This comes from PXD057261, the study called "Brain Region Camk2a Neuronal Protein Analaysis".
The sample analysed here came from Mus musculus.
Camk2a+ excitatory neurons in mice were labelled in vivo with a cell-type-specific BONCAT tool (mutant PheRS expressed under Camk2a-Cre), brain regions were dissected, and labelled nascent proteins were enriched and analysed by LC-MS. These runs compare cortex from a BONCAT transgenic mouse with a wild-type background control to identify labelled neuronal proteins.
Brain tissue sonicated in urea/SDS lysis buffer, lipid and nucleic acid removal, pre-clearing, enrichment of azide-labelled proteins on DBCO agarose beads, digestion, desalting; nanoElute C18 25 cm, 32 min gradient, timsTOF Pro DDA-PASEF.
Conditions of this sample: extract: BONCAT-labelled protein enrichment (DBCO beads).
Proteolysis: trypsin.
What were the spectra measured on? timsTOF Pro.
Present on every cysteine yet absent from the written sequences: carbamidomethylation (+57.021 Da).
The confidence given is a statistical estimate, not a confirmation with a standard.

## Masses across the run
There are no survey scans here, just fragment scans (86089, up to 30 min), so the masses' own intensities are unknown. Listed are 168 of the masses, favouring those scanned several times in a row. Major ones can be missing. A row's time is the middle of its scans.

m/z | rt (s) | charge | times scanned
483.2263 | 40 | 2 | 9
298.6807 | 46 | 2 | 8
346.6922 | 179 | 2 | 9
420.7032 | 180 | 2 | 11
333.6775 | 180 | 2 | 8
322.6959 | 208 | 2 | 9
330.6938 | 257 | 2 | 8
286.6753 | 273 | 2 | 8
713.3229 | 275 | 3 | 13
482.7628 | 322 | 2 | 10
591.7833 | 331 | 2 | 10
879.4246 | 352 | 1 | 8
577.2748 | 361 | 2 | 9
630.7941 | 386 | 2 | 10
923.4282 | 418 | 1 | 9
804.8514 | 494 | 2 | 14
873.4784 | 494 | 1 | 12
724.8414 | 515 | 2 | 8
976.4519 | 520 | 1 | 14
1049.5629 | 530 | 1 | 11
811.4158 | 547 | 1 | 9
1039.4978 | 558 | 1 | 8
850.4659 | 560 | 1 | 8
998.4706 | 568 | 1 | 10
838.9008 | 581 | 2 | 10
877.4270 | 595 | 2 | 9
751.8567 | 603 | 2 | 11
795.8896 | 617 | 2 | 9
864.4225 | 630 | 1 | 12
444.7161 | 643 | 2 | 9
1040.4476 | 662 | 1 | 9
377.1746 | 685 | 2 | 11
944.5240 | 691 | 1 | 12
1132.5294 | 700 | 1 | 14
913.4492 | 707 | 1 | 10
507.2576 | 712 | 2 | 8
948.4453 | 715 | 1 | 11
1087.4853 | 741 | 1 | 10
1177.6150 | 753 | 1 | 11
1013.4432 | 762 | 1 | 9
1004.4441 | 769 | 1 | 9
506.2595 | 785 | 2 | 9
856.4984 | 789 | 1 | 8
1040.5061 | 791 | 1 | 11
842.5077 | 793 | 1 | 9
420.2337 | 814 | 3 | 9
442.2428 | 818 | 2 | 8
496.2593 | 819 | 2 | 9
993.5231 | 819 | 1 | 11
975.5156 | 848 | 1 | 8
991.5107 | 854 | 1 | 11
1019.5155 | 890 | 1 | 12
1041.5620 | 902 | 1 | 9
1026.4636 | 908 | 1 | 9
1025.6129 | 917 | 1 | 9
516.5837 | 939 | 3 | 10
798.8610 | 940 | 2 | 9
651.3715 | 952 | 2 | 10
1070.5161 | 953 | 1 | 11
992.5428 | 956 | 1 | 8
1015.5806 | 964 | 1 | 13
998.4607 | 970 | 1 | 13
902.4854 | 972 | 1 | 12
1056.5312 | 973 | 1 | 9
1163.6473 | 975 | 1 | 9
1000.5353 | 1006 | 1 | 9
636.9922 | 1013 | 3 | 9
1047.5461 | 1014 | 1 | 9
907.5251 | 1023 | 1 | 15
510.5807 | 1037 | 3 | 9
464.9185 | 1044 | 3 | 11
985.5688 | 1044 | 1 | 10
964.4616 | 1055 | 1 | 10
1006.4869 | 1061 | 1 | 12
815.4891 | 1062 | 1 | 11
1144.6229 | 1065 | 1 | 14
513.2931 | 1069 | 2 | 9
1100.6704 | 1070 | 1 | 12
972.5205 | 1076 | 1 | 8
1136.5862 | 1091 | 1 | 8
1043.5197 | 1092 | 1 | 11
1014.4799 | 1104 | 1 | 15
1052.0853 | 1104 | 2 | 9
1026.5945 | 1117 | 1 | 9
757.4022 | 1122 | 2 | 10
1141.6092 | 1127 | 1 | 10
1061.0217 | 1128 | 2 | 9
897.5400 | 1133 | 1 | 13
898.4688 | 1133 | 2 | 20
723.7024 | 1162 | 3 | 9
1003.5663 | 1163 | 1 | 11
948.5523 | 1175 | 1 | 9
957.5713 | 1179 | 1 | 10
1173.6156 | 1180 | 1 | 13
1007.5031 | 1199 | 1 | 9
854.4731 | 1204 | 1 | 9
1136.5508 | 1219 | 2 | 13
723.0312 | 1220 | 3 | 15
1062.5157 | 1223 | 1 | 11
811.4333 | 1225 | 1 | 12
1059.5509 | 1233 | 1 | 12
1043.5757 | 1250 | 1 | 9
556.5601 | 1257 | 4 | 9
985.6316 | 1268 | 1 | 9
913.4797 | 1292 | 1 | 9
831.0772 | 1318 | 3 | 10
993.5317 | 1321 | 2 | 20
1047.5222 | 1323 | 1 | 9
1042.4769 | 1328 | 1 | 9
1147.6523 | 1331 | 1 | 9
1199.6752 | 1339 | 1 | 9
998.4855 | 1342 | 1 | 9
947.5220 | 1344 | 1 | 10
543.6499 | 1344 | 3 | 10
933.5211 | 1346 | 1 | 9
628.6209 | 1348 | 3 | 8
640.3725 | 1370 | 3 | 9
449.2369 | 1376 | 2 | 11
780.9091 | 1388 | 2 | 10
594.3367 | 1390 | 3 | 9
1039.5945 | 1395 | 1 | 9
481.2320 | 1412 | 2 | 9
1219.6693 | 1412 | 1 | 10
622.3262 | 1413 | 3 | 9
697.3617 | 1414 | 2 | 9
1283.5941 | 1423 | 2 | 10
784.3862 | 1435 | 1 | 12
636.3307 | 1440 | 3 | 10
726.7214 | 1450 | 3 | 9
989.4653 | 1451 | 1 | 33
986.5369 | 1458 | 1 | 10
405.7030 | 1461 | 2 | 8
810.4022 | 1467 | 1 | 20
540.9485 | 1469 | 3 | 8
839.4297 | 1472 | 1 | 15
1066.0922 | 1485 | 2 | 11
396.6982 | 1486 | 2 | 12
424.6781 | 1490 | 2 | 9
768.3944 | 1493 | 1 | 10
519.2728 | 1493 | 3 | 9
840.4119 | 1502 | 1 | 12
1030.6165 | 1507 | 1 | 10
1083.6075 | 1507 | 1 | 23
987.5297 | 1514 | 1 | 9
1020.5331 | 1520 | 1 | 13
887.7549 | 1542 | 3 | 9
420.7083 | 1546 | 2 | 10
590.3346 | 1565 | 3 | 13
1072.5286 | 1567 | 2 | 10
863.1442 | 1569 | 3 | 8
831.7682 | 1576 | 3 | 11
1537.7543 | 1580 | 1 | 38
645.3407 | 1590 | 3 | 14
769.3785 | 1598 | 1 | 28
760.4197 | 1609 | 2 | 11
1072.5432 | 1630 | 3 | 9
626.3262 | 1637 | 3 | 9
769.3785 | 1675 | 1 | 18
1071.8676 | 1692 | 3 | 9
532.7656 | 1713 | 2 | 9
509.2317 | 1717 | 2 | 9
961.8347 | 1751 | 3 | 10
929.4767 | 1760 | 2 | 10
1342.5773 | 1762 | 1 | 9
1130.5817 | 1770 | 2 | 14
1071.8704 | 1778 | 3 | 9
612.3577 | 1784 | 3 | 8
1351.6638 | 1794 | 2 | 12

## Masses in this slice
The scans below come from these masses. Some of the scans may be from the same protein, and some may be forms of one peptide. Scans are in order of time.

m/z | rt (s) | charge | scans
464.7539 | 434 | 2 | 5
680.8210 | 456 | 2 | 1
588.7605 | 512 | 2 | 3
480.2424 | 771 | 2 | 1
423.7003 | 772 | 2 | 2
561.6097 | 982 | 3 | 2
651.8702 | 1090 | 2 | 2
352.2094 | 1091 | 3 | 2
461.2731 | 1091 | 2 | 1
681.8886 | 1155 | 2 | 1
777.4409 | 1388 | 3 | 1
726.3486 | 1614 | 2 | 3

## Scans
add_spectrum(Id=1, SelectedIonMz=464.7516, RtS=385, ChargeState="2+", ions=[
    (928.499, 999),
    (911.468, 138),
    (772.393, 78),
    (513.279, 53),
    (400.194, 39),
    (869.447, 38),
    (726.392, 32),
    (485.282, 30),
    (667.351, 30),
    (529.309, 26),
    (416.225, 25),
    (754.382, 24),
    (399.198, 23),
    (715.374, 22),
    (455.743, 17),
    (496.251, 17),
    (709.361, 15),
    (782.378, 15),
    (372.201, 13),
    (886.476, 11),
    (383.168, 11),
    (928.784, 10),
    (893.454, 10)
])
Suggested sequence: RGGELPGSR
P(correct): 0.99
Alternatives: none found
Protein: PHD finger protein 24 (Phf24, Q80TL4)
Assignments:
372.201: a4
383.168: b4-NH3
399.198: y4-NH3
400.194: b4
416.225: y4
455.743: precursor-H2O++
485.282: a5
496.251: b5-NH3
513.279: b5
529.309: y5
667.351: b7
715.374: y7
726.392: a8
754.382: b8
772.393: y8
928.499: precursor

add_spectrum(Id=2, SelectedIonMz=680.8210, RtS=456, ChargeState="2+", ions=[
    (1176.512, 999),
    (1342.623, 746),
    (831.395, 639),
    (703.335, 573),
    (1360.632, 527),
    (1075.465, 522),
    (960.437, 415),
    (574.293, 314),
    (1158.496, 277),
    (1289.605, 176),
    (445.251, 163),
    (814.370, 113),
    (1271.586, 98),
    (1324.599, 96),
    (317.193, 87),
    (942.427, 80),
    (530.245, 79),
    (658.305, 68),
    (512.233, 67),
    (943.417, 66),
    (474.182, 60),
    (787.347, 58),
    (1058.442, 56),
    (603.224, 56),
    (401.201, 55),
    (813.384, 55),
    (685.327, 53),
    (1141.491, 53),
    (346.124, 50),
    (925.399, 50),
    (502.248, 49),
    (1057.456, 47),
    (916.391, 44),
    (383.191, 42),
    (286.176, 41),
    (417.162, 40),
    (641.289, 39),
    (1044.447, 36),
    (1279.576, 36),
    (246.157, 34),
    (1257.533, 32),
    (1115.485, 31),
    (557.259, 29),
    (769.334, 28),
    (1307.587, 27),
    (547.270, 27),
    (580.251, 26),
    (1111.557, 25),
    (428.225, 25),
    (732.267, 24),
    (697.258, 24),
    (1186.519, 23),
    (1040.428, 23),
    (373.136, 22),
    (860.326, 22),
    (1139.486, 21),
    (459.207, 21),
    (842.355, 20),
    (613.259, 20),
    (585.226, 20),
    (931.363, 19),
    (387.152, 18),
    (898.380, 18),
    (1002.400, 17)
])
Suggested sequence: ALTDEQEEQAAR
P(correct): 0.99
Alternatives: none found
Protein: PHD finger protein 24 (Phf24, Q80TL4)
Assignments:
246.157: y2
286.176: b3
317.193: y3
346.124: int. TDE
373.136: int. DEQ
383.191: b4-H2O
387.152: int. EQE
401.201: b4
428.225: y4-NH3
445.251: y4
459.207: int. LTDE
474.182: int. TDEQ
502.248: a5
512.233: b5-H2O
530.245: b5
574.293: y5
580.251: y10-NH3++
658.305: b6
685.327: y6-H2O
703.335: y6
769.334: b7-H2O
787.347: b7
813.384: y7-H2O
814.370: y7-NH3
831.395: y7
898.380: b8-H2O
916.391: b8
942.427: y8-H2O
943.417: y8-NH3
960.437: y8
1044.447: b9
1057.456: y9-H2O
1058.442: y9-NH3
1075.465: y9
1115.485: b10
1158.496: y10-H2O
1176.512: y10
1186.519: b11
1271.586: y11-H2O
1289.605: y11
1360.632: precursor

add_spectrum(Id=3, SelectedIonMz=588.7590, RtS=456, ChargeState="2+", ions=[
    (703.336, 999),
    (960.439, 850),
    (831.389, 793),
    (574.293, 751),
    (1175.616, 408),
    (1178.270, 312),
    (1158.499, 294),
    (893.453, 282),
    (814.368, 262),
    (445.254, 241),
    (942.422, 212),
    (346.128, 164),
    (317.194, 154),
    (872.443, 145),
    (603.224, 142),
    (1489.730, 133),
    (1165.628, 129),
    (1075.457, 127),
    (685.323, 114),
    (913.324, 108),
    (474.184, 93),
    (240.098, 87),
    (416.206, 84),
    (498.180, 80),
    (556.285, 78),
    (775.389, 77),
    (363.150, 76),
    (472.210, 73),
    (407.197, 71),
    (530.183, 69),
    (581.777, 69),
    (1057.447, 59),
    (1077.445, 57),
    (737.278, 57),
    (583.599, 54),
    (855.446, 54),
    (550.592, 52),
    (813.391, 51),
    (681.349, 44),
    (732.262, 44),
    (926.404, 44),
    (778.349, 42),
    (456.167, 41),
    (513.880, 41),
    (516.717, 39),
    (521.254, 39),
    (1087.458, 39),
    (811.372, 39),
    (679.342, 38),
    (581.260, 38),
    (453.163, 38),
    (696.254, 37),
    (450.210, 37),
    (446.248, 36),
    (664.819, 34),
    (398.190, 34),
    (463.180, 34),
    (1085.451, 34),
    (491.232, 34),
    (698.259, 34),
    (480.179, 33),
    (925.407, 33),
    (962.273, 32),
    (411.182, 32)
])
Compared with scan 2, the neutral mass is about 184.12 Da lighter. The peaks in common include scan 2's y3, y4, y5, y6, y7, y8 and y9. Moved by the same mass: scan 2's b5 to 346.128 (b3 here), b6 to 474.184 (b4 here), b7 to 603.224 (b5 here), b8 to 732.262 (b6 here).
Suggested sequence: TDEQEEQAAR
P(correct): 0.99
Alternatives: none found
Protein: PHD finger protein 24 (Phf24, Q80TL4)
Assignments:
317.194: y3
346.128: b3
407.197: y7-H2O++
416.206: y7++
445.254: y4
456.167: b4-H2O
472.210: y8-NH3++
474.184: b4
556.285: y5-H2O
574.293: y5
603.224: b5
685.323: y6-H2O
703.336: y6
732.262: b6
813.391: y7-H2O
814.368: y7-NH3
831.389: y7
942.422: y8-H2O
960.439: y8
1057.447: y9-H2O
1075.457: y9

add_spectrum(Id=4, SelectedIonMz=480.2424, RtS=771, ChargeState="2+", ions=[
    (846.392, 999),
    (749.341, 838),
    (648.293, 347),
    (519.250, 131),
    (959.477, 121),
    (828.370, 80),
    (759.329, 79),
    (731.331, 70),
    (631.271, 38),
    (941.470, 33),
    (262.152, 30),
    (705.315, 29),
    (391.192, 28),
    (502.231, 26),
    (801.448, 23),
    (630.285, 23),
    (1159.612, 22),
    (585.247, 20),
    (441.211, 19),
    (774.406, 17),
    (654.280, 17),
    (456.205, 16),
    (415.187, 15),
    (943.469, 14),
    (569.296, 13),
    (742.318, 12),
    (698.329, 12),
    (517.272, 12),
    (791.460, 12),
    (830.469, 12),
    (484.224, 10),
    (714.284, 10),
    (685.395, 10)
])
Suggested sequence: LPTEQESR
P(correct): 0.99
Alternatives: none found
Protein: PHD finger protein 24 (Phf24, Q80TL4)
Assignments:
262.152: y2
391.192: y3
415.187: y7-NH3++
456.205: int. PTEQ
519.250: y4
569.296: b5
585.247: int. PTEQE
630.285: y5-H2O
631.271: y5-NH3
648.293: y5
698.329: b6
731.331: y6-H2O
749.341: y6
846.392: y7
959.477: precursor

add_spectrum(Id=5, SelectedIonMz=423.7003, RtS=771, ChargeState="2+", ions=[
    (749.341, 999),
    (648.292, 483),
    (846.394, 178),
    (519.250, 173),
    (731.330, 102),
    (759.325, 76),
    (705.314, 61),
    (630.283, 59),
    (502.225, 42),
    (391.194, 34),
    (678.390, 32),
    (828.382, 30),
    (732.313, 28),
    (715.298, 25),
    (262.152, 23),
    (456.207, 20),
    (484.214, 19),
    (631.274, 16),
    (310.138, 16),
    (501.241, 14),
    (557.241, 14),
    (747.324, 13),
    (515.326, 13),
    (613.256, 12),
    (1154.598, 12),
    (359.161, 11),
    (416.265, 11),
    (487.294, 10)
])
Against scan 4, this peptide measures about 113.08 Da lighter. Recurring here: that scan's y2, y3, y4, y5 and y6. Moved by the same mass: scan 4's b5 to 456.207 (b4 here).
Suggested sequence: PTEQESR
P(correct): 0.99
Alternatives: none found
Protein: PHD finger protein 24 (Phf24, Q80TL4)
Assignments:
262.152: y2
310.138: b3-H2O
391.194: y3
456.207: b4
501.241: y4-H2O
502.225: y4-NH3
519.250: y4
630.283: y5-H2O
648.292: y5
731.330: y6-H2O
732.313: y6-NH3
749.341: y6
846.394: precursor

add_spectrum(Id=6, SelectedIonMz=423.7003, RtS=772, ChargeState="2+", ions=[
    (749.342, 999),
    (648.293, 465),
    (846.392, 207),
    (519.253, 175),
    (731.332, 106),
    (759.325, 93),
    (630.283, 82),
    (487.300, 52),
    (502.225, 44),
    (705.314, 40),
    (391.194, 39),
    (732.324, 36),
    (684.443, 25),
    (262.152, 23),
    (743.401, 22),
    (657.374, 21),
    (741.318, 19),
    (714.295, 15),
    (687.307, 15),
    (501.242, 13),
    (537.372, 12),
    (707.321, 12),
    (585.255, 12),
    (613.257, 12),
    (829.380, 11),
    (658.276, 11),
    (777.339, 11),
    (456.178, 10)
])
Same precursor as scan 5 and at about the same time. Shared peaks include scan 5's y2, y3, y4, y5 and y6.
Suggested sequence: PTEQESR
P(correct): 0.99
Alternatives: none found
Protein: PHD finger protein 24 (Phf24, Q80TL4)
Assignments:
262.152: y2
391.194: y3
501.242: y4-H2O
502.225: y4-NH3
519.253: y4
585.255: b5
630.283: y5-H2O
648.293: y5
731.332: y6-H2O
732.324: y6-NH3
749.342: y6
846.392: precursor

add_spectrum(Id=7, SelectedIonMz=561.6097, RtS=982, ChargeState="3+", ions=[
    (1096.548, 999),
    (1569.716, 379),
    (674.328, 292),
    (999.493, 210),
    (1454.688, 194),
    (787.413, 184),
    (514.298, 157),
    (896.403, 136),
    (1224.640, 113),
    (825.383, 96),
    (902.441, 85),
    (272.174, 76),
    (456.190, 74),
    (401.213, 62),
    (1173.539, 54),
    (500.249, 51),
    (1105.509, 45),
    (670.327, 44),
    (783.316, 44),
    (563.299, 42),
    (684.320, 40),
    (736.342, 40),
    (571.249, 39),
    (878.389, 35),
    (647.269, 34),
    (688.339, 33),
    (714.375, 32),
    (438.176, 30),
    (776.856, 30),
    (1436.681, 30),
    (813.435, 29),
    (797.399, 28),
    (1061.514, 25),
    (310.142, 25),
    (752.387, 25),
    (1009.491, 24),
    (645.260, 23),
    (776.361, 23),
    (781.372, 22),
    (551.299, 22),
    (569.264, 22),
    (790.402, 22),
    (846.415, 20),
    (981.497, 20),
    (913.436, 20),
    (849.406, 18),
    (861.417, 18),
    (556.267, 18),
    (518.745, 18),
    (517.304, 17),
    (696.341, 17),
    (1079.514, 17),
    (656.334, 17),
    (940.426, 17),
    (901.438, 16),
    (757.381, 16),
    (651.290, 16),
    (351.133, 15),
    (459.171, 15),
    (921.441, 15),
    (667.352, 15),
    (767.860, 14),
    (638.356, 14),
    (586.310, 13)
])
Suggested sequence: LDDDKPPDICLEPR
P(correct): 0.99
Alternatives: none found
Protein: PHD finger protein 24 (Phf24, Q80TL4)
Assignments:
272.174: y2
310.142: int. PPD
401.213: y3
459.171: b4
500.249: y8++
514.298: y4
674.328: y5
684.320: b6
696.341: int. PPDICL
776.361: y13-H2O++
776.856: y13-NH3++
781.372: b7
787.413: y6
878.389: b8-H2O
896.403: b8
902.441: y7
999.493: y8
1009.491: b9
1079.514: y9-NH3
1096.548: y9
1224.640: y10
1436.681: y12-H2O
1454.688: y12
1569.716: y13

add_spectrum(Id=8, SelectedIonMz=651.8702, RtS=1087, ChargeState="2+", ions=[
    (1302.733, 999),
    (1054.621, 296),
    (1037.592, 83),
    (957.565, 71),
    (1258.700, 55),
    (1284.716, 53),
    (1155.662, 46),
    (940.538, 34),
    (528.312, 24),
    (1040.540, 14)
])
Suggested sequence: FTPPAFIRPTR
P(correct): 0.90
Alternatives: none found
Protein: PHD finger protein 24 (Phf24, Q80TL4)
Assignments:
940.538: y8-NH3
957.565: y8
1037.592: y9-NH3
1054.621: y9
1155.662: y10
1302.733: precursor

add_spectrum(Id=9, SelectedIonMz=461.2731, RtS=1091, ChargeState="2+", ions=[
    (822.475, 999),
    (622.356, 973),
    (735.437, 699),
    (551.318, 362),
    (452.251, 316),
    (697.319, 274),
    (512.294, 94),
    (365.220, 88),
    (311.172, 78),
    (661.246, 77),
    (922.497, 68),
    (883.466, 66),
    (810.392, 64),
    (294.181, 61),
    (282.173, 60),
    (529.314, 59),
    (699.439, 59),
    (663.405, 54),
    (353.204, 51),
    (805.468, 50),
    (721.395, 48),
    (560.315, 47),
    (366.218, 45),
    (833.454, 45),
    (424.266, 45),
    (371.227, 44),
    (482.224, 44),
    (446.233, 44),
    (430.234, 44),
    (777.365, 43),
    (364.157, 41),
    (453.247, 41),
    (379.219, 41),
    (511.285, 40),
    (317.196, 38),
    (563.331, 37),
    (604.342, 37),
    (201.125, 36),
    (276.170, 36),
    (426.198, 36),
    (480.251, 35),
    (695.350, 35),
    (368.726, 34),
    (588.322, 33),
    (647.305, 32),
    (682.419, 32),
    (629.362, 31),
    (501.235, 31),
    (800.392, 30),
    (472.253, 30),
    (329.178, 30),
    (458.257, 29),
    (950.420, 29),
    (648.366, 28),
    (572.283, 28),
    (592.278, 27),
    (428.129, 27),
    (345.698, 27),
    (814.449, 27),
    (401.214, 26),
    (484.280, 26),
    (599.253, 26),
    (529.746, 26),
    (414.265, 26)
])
Suggested sequence: VSLAVSAFK
P(correct): 0.99
Alternatives: none found
Protein: PHD finger protein 24 (Phf24, Q80TL4)
Assignments:
201.125: int. SL
276.170: y2-H2O
294.181: y2
365.220: y3
371.227: b4
452.251: y4
551.318: y5
604.342: y6-H2O
622.356: y6
735.437: y7
822.475: y8

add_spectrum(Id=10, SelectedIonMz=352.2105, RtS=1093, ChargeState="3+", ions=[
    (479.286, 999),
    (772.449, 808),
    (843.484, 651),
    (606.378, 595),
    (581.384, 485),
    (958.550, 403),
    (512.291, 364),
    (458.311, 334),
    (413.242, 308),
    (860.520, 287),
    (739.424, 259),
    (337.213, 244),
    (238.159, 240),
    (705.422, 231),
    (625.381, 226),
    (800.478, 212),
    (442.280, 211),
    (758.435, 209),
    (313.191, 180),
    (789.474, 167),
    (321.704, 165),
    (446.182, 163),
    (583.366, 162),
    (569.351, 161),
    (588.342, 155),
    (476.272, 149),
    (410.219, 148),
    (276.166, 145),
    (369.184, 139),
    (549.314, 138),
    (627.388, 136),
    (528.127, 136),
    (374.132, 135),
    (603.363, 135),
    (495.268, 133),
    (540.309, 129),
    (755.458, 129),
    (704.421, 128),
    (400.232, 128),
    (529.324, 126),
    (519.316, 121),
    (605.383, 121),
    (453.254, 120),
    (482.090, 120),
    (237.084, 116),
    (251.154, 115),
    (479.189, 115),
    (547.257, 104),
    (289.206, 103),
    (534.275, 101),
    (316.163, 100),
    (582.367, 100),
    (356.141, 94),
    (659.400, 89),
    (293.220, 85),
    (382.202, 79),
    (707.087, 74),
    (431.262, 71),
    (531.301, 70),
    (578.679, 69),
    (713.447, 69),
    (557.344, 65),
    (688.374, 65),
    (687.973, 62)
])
Suggested sequence: PPAFIRPTR
P(correct): 0.98
Alternatives: none found
Protein: PHD finger protein 24 (Phf24, Q80TL4)
Assignments:
238.159: a3
276.166: y2
313.191: y5-NH3++
321.704: y5++
479.286: y8++
512.291: y4-NH3
529.324: y4
625.381: y5-NH3
772.449: y6-NH3
789.474: y6
843.484: y7-NH3
860.520: y7

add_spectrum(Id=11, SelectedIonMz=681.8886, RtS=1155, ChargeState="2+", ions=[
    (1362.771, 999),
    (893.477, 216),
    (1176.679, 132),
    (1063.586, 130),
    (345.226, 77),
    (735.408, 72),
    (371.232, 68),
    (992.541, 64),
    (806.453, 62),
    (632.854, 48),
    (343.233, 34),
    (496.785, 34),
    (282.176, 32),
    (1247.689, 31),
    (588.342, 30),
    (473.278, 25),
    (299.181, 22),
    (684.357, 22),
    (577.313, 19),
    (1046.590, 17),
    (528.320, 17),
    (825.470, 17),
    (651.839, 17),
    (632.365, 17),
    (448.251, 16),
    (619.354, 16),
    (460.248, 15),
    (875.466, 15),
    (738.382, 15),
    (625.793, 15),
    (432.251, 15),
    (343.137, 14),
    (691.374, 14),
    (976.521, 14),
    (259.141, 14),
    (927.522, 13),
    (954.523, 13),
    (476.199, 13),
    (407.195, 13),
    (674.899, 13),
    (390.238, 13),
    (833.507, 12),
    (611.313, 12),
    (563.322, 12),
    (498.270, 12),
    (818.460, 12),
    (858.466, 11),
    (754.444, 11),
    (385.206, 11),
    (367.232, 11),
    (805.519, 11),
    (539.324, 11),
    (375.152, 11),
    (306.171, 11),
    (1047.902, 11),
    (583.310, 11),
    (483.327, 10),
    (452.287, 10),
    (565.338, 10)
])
Compared with scan 9, the neutral mass is about 441.23 Da heavier. The peaks in common include scan 9's b4. Moved by the same mass: that scan's y2 to 735.408 (y6 here), y3 to 806.453 (y7 here), y4 to 893.477 (y8 here), y5 to 992.541 (y9 here), y6 to 1063.586 (y10 here).
Suggested sequence: VSLAVSAFKDGLR
P(correct): 0.99
Alternatives: none found
Protein: PHD finger protein 24 (Phf24, Q80TL4)
Assignments:
282.176: b3-H2O
343.233: a4
345.226: y3
371.232: b4
452.287: b5-H2O
460.248: y4
496.785: y9++
539.324: b6-H2O
588.342: y5
632.365: y12++
735.408: y6
806.453: y7
875.466: y8-H2O
893.477: y8
992.541: y9
1063.586: y10
1176.679: y11
1362.771: precursor

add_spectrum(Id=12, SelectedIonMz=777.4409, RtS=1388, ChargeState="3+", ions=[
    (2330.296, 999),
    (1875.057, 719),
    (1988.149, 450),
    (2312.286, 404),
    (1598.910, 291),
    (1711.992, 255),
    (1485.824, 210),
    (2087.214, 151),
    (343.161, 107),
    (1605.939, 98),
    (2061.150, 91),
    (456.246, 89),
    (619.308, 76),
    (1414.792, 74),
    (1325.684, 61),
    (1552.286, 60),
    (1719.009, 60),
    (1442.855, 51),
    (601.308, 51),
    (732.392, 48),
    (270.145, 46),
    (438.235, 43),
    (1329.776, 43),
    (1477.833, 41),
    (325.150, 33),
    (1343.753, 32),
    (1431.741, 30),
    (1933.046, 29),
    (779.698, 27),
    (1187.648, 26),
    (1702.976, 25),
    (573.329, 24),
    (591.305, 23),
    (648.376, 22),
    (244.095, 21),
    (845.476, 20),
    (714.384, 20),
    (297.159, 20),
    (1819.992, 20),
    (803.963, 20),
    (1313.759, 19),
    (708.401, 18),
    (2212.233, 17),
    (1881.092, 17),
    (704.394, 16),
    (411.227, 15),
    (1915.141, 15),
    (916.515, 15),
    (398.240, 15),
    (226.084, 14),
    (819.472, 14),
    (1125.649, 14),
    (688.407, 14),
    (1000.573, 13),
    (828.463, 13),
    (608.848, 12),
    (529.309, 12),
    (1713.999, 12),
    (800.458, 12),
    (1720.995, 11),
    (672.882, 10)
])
Suggested sequence: ENVIYILAARPNSGAIHLKPPG
P(correct): 0.99
Alternatives: none found
Protein: PHD finger protein 24 (Phf24, Q80TL4)
Assignments:
226.084: b2-H2O
244.095: b2
270.145: y3
325.150: b3-H2O
343.161: b3
398.240: y4
438.235: b4-H2O
456.246: b4
619.308: b5
648.376: y6
704.394: a6
714.384: b6-H2O
732.392: b6
845.476: b7
916.515: b8
1125.649: b10-H2O
1187.648: y12
1343.753: y13
1414.792: y14
1485.824: y15
1598.910: y16
1711.992: y17
1819.992: b17
1875.057: y18
1933.046: b18
1988.149: y19
2061.150: b19
2087.214: y20
2330.296: precursor

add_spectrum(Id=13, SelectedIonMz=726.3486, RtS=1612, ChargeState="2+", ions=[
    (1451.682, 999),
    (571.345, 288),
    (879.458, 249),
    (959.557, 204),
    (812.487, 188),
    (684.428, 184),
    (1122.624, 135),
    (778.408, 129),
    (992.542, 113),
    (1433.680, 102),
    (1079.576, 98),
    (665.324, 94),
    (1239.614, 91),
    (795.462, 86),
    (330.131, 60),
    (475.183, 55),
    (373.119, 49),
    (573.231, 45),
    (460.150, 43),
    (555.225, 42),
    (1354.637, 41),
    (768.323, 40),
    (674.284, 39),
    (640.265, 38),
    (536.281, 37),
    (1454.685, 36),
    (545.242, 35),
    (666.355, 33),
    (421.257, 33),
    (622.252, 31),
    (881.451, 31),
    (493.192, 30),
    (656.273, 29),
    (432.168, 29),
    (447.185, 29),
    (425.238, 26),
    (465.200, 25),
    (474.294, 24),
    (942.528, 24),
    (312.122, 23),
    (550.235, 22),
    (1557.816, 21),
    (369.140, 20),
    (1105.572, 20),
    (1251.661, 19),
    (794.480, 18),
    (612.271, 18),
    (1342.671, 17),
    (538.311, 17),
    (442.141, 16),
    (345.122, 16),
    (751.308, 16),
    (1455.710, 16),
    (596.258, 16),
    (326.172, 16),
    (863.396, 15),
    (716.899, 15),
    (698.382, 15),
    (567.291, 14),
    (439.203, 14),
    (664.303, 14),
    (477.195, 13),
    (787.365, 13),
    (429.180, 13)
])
Suggested sequence: PDCSLTLEDFVR
P(correct): 0.99
Alternatives: none found
Protein: PHD finger protein 24 (Phf24, Q80TL4)
Assignments:
345.122: a3
373.119: b3
421.257: y3
442.141: b4-H2O
460.150: b4
536.281: y4
545.242: a5
555.225: b5-H2O
573.231: b5
656.273: b6-H2O
665.324: y5
674.284: b6
778.408: y6
787.365: b7
879.458: y7
992.542: y8
1079.576: y9
1239.614: y10
1354.637: y11
1451.682: precursor

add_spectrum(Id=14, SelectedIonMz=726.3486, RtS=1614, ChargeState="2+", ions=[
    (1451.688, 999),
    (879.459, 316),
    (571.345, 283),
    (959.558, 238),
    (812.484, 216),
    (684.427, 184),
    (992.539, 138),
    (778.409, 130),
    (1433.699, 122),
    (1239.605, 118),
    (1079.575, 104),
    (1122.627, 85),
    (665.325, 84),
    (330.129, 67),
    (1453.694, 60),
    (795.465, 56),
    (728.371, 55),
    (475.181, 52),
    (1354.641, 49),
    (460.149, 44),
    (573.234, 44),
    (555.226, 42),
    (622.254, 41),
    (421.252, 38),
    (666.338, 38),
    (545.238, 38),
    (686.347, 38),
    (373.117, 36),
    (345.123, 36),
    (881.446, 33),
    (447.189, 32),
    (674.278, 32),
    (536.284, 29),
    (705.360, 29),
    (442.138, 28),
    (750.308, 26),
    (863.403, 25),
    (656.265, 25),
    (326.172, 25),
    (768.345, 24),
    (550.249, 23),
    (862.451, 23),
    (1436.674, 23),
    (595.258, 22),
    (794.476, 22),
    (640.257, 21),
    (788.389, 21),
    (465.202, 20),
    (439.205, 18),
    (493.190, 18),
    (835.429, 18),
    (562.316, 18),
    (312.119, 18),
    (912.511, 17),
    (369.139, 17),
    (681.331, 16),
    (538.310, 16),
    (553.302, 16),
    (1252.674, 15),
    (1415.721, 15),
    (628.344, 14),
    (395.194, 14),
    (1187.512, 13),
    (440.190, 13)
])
Same precursor as scan 13 and at about the same time. Recurring here: scan 13's y4, y5, y6, y7, y8, y9, y10 and y11.
Suggested sequence: PDCSLTLEDFVR
P(correct): 0.99
Alternatives: none found
Protein: PHD finger protein 24 (Phf24, Q80TL4)
Assignments:
345.123: a3
373.117: b3
421.252: y3
442.138: b4-H2O
460.149: b4
536.284: y4
545.238: a5
555.226: b5-H2O
573.234: b5
656.265: b6-H2O
665.325: y5
674.278: b6
778.409: y6
879.459: y7
992.539: y8
1079.575: y9
1239.605: y10
1354.641: y11
1451.688: precursor

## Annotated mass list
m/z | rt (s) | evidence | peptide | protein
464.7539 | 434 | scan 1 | RGGELPGSR | Phf24
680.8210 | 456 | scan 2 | ALTDEQEEQAAR | Phf24
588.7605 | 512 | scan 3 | TDEQEEQAAR | Phf24
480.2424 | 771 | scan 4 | LPTEQESR | Phf24
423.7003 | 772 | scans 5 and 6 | PTEQESR | Phf24
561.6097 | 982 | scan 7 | LDDDKPPDICLEPR | Phf24
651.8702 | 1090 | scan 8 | FTPPAFIRPTR | Phf24
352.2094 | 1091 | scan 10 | PPAFIRPTR | Phf24
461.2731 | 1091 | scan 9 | VSLAVSAFK | Phf24
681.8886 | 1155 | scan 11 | VSLAVSAFKDGLR | Phf24
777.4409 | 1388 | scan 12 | ENVIYILAARPNSGAIHLKPPG | Phf24
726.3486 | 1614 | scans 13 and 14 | PDCSLTLEDFVR | Phf24

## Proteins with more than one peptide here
- Scans 1, 2, 3, 4, 5, 6, 7, 8, 9, 10, 11, 12, 13 and 14: 12 peptides of PHD finger protein 24 (Phf24, Q80TL4). These scans cover residues 17-29, 36-44, 99-109, 111-124, 214-225, 239-250, 362-369 and 379-400 of its 400 residues.